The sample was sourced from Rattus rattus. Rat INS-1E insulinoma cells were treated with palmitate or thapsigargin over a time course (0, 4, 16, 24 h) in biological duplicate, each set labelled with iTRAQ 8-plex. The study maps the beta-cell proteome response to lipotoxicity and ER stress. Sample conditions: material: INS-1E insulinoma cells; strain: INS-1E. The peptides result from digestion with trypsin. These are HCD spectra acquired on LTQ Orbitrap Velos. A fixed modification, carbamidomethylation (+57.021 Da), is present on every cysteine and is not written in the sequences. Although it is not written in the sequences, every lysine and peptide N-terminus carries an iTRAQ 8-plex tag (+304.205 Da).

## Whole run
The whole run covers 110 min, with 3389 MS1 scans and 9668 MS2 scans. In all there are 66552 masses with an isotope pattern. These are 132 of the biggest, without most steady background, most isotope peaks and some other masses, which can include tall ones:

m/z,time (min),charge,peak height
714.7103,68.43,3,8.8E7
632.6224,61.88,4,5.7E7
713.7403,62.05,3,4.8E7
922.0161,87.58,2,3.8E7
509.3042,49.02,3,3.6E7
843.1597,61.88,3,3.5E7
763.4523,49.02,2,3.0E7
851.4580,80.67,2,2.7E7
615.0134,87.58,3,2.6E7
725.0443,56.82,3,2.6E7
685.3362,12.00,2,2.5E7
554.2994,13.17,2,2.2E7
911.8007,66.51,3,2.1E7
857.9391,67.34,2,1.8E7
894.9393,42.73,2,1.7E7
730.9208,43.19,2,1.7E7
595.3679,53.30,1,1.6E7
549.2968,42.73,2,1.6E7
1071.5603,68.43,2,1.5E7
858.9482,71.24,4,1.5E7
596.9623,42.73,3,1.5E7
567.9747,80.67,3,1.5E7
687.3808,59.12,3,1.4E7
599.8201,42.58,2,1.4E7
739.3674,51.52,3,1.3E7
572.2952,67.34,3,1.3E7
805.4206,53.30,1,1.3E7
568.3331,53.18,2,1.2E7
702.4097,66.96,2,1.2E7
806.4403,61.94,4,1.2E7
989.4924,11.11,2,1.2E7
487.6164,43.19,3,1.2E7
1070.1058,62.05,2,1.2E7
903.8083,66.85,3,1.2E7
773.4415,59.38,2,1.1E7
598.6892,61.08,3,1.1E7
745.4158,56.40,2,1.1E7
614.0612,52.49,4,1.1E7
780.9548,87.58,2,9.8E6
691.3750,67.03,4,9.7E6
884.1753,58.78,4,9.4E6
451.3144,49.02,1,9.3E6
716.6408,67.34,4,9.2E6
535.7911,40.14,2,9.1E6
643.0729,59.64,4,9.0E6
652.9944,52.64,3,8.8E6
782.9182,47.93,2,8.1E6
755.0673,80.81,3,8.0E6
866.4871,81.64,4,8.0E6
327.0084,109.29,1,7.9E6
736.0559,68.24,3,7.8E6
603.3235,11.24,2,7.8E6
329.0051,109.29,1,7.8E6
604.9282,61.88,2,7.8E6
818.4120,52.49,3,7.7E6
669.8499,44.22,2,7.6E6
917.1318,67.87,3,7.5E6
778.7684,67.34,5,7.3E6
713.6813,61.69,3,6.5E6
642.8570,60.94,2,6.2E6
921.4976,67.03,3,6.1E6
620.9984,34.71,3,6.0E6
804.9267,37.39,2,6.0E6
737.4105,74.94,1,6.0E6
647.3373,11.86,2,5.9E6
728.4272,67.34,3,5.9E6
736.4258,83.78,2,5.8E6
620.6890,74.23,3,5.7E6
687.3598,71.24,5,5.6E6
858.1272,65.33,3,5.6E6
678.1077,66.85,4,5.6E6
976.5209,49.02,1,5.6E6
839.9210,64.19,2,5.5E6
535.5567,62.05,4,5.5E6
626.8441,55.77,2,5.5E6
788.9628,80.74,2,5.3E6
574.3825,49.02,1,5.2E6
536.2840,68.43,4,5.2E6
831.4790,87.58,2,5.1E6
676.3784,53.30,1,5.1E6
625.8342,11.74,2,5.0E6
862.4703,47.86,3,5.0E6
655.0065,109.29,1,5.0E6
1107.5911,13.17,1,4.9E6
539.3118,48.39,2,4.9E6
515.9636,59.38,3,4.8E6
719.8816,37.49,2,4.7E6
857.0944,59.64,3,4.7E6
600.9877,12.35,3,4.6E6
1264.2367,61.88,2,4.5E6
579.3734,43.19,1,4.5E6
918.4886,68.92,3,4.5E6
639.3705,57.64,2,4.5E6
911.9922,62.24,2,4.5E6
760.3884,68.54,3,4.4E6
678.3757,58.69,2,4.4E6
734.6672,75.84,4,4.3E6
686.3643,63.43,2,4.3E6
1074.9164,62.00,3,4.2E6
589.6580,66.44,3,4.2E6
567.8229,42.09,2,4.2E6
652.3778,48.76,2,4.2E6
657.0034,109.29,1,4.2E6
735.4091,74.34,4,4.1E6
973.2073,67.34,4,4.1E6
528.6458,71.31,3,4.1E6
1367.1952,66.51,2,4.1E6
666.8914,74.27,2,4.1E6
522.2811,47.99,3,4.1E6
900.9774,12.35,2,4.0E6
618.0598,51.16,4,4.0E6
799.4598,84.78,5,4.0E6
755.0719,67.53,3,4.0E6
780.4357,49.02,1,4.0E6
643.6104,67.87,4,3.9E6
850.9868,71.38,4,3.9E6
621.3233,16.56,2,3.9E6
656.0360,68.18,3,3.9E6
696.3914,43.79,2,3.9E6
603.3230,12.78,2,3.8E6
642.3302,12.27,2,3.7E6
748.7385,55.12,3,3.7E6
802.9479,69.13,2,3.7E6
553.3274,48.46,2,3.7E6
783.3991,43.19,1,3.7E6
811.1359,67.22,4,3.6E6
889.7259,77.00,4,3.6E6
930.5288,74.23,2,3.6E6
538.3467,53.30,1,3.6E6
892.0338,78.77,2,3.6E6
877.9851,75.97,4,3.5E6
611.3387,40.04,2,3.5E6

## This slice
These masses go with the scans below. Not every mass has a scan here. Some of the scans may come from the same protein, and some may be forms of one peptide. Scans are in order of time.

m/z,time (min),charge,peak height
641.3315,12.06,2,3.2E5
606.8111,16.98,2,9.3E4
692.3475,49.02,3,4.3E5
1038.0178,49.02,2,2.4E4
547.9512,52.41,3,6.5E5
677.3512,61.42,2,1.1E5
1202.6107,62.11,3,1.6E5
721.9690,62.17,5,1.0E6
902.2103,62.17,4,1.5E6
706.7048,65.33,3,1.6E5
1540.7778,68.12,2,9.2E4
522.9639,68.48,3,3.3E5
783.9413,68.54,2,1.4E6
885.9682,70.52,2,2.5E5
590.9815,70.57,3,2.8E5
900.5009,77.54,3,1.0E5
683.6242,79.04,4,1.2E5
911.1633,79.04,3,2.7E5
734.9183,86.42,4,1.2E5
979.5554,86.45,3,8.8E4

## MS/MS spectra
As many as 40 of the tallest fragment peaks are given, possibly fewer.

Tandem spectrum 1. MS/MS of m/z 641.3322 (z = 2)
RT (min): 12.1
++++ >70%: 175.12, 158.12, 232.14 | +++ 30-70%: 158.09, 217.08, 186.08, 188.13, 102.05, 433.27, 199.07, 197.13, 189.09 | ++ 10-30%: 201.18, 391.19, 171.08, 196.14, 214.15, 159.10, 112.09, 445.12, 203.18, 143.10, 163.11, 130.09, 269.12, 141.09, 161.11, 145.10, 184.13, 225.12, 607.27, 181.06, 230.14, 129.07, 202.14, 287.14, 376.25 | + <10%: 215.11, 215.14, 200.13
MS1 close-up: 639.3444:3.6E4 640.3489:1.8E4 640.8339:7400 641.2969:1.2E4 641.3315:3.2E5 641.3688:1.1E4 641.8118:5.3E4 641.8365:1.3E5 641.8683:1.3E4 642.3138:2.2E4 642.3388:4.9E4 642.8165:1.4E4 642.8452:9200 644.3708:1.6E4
Peptide call: QIESESER
Conf.: confident
Protein: Mitogen-activated protein kinase kinase kinase 7 (Map3k7, P0C8E4, Rattus norvegicus)
Ion assignments: 175.12 is y1, 158.09 is y1-NH3, 102.05 is E immonium, 433.27 is b1, 391.19 is y3, 112.09 is R-NH3 immonium, 607.27 is y5, 287.14 is y2-NH3

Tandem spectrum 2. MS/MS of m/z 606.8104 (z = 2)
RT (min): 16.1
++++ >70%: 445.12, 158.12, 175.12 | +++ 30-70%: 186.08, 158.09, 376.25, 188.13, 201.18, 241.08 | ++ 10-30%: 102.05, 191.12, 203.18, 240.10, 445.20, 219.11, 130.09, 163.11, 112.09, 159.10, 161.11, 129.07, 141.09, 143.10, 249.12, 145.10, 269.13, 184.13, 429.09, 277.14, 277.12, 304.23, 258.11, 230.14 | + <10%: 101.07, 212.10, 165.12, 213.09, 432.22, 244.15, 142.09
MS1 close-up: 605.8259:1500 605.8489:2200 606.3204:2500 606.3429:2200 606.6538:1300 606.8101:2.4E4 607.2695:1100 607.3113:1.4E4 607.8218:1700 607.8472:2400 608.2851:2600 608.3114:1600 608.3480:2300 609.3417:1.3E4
Peptide call: AFEEQER
Conf.: likely
Protein: Multidrug resistance-associated protein 1 (Abcc1, Q8CG09, Rattus norvegicus), if the peptide is right
Ion assignments: 175.12 is y1, 158.09 is y1-NH3, 376.25 is b1, 102.05 is E immonium, 112.09 is R-NH3 immonium, 101.07 is Q immonium, 432.22 is y3

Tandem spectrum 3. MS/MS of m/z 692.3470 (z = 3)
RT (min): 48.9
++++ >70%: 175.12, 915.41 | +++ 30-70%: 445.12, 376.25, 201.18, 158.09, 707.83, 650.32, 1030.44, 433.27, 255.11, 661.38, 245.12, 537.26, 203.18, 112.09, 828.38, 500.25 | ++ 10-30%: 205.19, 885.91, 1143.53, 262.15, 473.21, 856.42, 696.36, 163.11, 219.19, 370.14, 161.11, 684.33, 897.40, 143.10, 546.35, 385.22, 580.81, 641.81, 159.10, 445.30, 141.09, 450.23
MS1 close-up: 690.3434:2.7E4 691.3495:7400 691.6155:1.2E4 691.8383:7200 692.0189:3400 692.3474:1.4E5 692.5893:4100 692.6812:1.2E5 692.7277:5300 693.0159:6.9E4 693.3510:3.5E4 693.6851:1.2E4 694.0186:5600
Peptide call: AGLDDRLDSGSFSSTSR
Conf.: confident
Protein: Protein transport protein sec16 (Sec16a, A0A8I5ZTA3, Rattus norvegicus)
Ion assignments: 175.12 is y1, 915.41 is y9, 376.25 is b1, 158.09 is y1-NH3, 707.83 is y13^2, 650.32 is y12^2, 1030.44 is y10, 433.27 is b2, 661.38 is b4, 245.12 is y2-NH3, 537.26 is y5, 112.09 is R-NH3 immonium, 828.38 is y8, 500.25 is int(LDDR), 1143.53 is y11, 262.15 is y2, 696.36 is b11^2, 684.33 is y6, 897.40 is y9-H2O, 546.35 is b3, 385.22 is int(DRL), 580.81 is b8^2, 641.81 is y12-NH3^2, 450.23 is y4

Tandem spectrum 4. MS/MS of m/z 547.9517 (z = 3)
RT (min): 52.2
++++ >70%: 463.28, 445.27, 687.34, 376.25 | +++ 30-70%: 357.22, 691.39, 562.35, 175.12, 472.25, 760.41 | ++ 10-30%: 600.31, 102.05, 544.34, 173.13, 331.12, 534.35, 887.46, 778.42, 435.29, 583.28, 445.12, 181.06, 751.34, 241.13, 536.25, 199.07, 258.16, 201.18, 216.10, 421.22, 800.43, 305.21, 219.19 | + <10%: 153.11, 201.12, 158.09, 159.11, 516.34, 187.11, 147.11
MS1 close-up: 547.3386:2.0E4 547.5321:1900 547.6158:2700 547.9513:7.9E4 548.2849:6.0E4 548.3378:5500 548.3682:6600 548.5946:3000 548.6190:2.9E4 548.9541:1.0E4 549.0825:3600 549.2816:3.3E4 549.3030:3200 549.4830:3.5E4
Peptide call: ASVESLSQDVM[+15.9949]R
Conf.: confident
Protein: Vacuolar protein sorting-associated protein 52 homolog (Vps52, O55166, Rattus norvegicus)
Ion assignments: 463.28 is b2, 445.27 is b2-H2O, 687.34 is y6-CH4SO, 376.25 is b1, 357.22 is y3-CH4SO, 691.39 is b4, 562.35 is b3, 175.12 is y1, 472.25 is y4-CH4SO, 760.41 is b5-H2O, 600.31 is y5-CH4SO, 102.05 is E immonium, 544.34 is b3-H2O, 173.13 is int(SL-CO), 331.12 is int(SQD), 534.35 is a3, 887.46 is y8-CH4SO, 778.42 is b5, 435.29 is a2, 751.34 is y6, 536.25 is y4, 258.16 is y2-CH4SO, 216.10 is int(SQ), 421.22 is y3, 800.43 is y7-CH4SO, 305.21 is tag ion, 201.12 is int(SL), 158.09 is y1-NH3, 159.11 is int(SV-CO), 187.11 is int(SV)

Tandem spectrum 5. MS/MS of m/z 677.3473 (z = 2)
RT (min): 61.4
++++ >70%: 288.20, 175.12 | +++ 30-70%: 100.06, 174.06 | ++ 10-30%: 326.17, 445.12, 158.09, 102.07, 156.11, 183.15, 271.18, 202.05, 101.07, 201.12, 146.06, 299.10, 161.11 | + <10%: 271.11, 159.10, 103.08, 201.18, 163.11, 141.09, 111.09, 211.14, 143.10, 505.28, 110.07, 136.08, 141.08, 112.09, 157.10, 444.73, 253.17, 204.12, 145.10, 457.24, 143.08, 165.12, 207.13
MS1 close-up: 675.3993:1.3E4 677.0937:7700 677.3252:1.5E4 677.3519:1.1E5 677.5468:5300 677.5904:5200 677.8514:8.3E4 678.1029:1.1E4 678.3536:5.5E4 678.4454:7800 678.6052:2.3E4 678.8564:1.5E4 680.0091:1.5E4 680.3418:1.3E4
Peptide call: unknown

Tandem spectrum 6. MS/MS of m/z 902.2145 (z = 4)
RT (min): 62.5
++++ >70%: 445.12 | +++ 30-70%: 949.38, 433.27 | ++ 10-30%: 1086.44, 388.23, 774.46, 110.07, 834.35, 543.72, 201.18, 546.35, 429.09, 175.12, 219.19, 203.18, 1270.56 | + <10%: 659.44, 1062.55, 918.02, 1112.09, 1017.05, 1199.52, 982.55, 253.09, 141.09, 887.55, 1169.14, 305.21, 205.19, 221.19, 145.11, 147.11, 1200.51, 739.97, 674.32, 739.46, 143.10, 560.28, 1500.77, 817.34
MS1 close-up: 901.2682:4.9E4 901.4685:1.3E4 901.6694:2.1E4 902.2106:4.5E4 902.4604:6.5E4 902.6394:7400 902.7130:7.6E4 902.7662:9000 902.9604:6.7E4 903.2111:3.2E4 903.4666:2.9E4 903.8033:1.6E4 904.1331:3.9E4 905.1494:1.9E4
Peptide call: QLIDITGKNQDECVIALHDCNGDVNR
Conf.: confident
Protein: Ubiquitin associated protein 2-like (Ubap2l, A0A8I5ZUK2, Rattus norvegicus)
Ion assignments: 949.38 is y8, 433.27 is b1, 1086.44 is y9, 388.23 is y3, 774.46 is b4, 110.07 is H immonium, 834.35 is y7, 543.72 is y9^2, 546.35 is b2, 175.12 is y1, 1270.56 is y11, 659.44 is b3, 1062.55 is b13^2, 918.02 is b11^2, 1112.09 is b14^2, 1199.52 is y10, 982.55 is b12^2, 253.09 is int(HD), 887.55 is b5, 305.21 is tag ion, 1200.51 is y10 iso1, 739.97 is b8^2 iso1, 674.32 is y6, 739.46 is b8^2, 560.28 is y5

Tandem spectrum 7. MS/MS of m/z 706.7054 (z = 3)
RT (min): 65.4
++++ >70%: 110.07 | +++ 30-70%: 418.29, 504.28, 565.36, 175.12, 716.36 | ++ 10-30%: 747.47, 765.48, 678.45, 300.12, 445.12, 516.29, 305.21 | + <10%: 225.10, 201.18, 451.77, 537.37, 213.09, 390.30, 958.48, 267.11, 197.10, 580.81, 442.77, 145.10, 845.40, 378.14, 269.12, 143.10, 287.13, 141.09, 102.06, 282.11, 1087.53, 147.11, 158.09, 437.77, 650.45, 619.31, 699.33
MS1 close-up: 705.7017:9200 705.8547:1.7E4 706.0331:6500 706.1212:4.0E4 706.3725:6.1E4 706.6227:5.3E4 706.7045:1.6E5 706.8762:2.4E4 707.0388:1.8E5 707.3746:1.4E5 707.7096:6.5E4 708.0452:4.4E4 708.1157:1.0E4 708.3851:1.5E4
Peptide call: IFLSHEELEPDSIER
Conf.: confident
Protein: Multidrug resistance-associated protein 1 (Abcc1, Q8CG09, Rattus norvegicus)
Ion assignments: 110.07 is H immonium, 418.29 is b1, 504.28 is y4, 565.36 is b2, 175.12 is y1, 716.36 is y6, 747.47 is b4-H2O, 765.48 is b4, 678.45 is b3, 300.12 is int(PDS), 516.29 is b6^2, 305.21 is tag ion, 225.10 is int(SH), 451.77 is b5^2, 537.37 is a2, 213.09 is int(PD), 390.30 is a1, 958.48 is y8, 267.11 is int(HE), 197.10 is int(SH-CO), 580.81 is b7^2, 442.77 is b5-H2O^2, 845.40 is y7, 287.13 is y2-NH3, 102.06 is E immonium, 282.11 is int(PDS-H2O), 1087.53 is y9, 158.09 is y1-NH3, 650.45 is a3, 619.31 is y5, 699.33 is y6-NH3

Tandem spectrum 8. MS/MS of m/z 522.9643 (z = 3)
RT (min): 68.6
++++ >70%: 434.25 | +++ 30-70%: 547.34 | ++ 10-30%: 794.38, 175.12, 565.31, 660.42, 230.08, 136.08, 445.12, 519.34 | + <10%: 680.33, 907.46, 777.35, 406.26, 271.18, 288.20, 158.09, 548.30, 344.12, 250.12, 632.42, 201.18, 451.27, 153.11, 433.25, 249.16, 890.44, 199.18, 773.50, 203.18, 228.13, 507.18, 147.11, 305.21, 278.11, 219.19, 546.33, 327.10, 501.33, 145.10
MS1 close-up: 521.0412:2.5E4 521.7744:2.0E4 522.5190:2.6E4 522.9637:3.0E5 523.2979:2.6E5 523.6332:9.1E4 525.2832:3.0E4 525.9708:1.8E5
Peptide call: ELLLNDNYLR
Conf.: confident
Protein: poly(A)-specific ribonuclease (Cnot6l, A0A8I6AL98, Rattus norvegicus)
Ion assignments: 434.25 is b1, 547.34 is b2, 794.38 is y6, 175.12 is y1, 565.31 is y4, 660.42 is b3, 230.08 is int(ND), 136.08 is Y immonium, 519.34 is a2, 680.33 is y5, 907.46 is y7, 777.35 is y6-NH3, 406.26 is a1, 271.18 is y2-NH3, 288.20 is y2, 158.09 is y1-NH3, 344.12 is int(NDN), 250.12 is int(NY-CO), 632.42 is a3, 451.27 is y3, 433.25 is y3-H2O, 890.44 is y7-NH3, 773.50 is b4, 228.13 is int(LN), 507.18 is int(NDNY), 305.21 is tag ion, 278.11 is int(NY)

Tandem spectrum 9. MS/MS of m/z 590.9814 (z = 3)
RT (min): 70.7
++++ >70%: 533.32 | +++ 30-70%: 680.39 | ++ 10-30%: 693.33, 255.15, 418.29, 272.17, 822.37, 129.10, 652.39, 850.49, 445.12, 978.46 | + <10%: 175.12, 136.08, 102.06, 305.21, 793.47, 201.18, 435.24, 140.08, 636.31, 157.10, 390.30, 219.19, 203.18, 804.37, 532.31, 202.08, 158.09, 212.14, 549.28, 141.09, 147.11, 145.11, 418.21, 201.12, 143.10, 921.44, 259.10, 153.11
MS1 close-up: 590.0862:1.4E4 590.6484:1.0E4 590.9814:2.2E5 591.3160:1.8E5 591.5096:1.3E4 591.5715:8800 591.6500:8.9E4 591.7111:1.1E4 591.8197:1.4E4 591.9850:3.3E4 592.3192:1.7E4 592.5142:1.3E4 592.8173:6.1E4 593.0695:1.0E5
Peptide call: LDFIGVEGSNYPR
Conf.: confident
Protein: Ubiquitin associated protein 2-like (Ubap2l, A0A8I5ZUK2, Rattus norvegicus)
Ion assignments: 533.32 is b2, 680.39 is b3, 693.33 is y6, 255.15 is y2-NH3, 418.29 is b1, 272.17 is y2, 822.37 is y7, 129.10 is int(GV-CO), 652.39 is a3, 850.49 is b5, 978.46 is y9, 175.12 is y1, 136.08 is Y immonium, 102.06 is E immonium, 305.21 is tag ion, 793.47 is b4, 435.24 is y3, 636.31 is y5, 157.10 is int(GV), 390.30 is a1, 804.37 is y7-H2O, 202.08 is int(SN), 158.09 is y1-NH3, 549.28 is y4, 418.21 is y3-NH3, 921.44 is y8, 259.10 is int(GSN)

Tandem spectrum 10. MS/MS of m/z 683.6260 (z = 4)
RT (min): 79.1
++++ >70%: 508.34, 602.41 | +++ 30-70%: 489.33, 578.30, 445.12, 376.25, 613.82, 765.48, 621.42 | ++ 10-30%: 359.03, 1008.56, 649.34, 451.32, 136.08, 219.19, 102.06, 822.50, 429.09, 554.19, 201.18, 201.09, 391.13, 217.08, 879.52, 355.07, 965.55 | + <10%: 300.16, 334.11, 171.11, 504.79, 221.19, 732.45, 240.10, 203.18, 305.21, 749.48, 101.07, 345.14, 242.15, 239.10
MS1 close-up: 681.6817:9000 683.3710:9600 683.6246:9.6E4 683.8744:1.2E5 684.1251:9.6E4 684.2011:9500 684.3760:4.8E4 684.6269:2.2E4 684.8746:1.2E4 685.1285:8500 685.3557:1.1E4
Peptide call: ALIYGGEM[+15.9949]AAAVAEVSEQLGK
Conf.: confident
Protein: Long-chain fatty acid transport protein 1 (Slc27a1, P97849, Rattus norvegicus)
Ion assignments: 508.34 is y2, 602.41 is b3, 489.33 is b2, 376.25 is b1, 765.48 is b4, 621.42 is y3, 1008.56 is b7, 451.32 is y1, 136.08 is Y immonium, 102.06 is E immonium, 822.50 is b5, 201.09 is int(AE), 391.13 is int(GGEM[+15.9949]), 217.08 is int(SE), 879.52 is b6, 965.55 is y6, 300.16 is int(VAE), 334.11 is int(GEM[+15.9949]), 171.11 is int(AV), 732.45 is y4-NH3, 305.21 is tag ion, 749.48 is y4, 101.07 is Q immonium, 345.14 is int(SEQ), 242.15 is int(QL)

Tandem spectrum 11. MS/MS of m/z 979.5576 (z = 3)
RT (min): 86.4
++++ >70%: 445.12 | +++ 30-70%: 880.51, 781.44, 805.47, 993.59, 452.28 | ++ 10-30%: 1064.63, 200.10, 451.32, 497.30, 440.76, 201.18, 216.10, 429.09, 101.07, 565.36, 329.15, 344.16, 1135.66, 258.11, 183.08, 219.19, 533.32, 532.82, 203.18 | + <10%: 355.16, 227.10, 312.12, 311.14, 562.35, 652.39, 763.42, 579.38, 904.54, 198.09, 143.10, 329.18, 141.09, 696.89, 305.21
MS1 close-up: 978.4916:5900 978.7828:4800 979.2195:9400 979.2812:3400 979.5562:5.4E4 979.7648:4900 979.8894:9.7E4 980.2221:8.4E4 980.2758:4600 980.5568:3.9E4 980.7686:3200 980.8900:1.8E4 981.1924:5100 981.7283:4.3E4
Peptide call: FLSEVLAAQEAQSQLLVPEQK
Conf.: confident
Protein: Inositol polyphosphate 5-phosphatase OCRL (Ocrl, D3ZGS3, Rattus norvegicus)
Ion assignments: 880.51 is b5, 781.44 is b4, 805.47 is y4, 993.59 is b6, 452.28 is b1, 1064.63 is b7, 200.10 is int(AQ), 451.32 is y1, 216.10 is int(QS), 101.07 is Q immonium, 565.36 is b2, 329.15 is int(AQE), 1135.66 is b8, 258.11 is int(QE), 355.16 is int(PEQ), 227.10 is int(PE), 311.14 is int(AQE-H2O), 562.35 is y2-NH3, 652.39 is b3, 763.42 is b4-H2O, 579.38 is y2, 904.54 is y5, 198.09 is int(QS-H2O), 329.18 is int(SQL), 305.21 is tag ion

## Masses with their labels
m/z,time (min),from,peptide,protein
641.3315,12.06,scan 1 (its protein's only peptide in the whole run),QIESESER,Map3k7 (rests on one peptide)
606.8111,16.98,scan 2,AFEEQER (uncertain),"Abcc1, if the peptide is right"
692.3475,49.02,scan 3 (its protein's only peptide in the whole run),AGLDDRLDSGSFSSTSR,Sec16a (rests on one peptide)
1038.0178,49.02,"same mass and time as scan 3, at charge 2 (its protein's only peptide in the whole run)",AGLDDRLDSGSFSSTSR,Sec16a (rests on one peptide)
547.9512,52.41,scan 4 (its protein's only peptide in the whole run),ASVESLSQDVM[+15.9949]R,Vps52 (rests on one peptide)
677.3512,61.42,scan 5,unknown,-
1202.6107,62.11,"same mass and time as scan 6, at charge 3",QLIDITGKNQDECVIALHDCNGDVNR,Ubap2l
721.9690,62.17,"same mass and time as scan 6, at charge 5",QLIDITGKNQDECVIALHDCNGDVNR,Ubap2l
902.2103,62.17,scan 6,QLIDITGKNQDECVIALHDCNGDVNR,Ubap2l
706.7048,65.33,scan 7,IFLSHEELEPDSIER,Abcc1
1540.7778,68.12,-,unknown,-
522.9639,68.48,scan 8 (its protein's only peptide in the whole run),ELLLNDNYLR,Cnot6l (rests on one peptide)
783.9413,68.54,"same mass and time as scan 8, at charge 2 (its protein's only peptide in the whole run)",ELLLNDNYLR,Cnot6l (rests on one peptide)
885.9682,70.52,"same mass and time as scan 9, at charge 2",LDFIGVEGSNYPR,Ubap2l
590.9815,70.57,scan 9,LDFIGVEGSNYPR,Ubap2l
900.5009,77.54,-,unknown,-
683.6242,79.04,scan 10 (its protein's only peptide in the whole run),ALIYGGEM[+15.9949]AAAVAEVSEQLGK,Slc27a1 (rests on one peptide)
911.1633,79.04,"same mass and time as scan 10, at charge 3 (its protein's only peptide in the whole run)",ALIYGGEM[+15.9949]AAAVAEVSEQLGK,Slc27a1 (rests on one peptide)
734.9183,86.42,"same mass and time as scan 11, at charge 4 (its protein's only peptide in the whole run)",FLSEVLAAQEAQSQLLVPEQK,Ocrl (rests on one peptide)
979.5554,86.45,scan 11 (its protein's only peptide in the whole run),FLSEVLAAQEAQSQLLVPEQK,Ocrl (rests on one peptide)

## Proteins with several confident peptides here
- Scans 6 and 9: 2 peptides of Ubiquitin associated protein 2-like (Ubap2l, A0A8I5ZUK2, Rattus norvegicus). These scans cover residues 56-81 and 247-259 of its 1123 residues.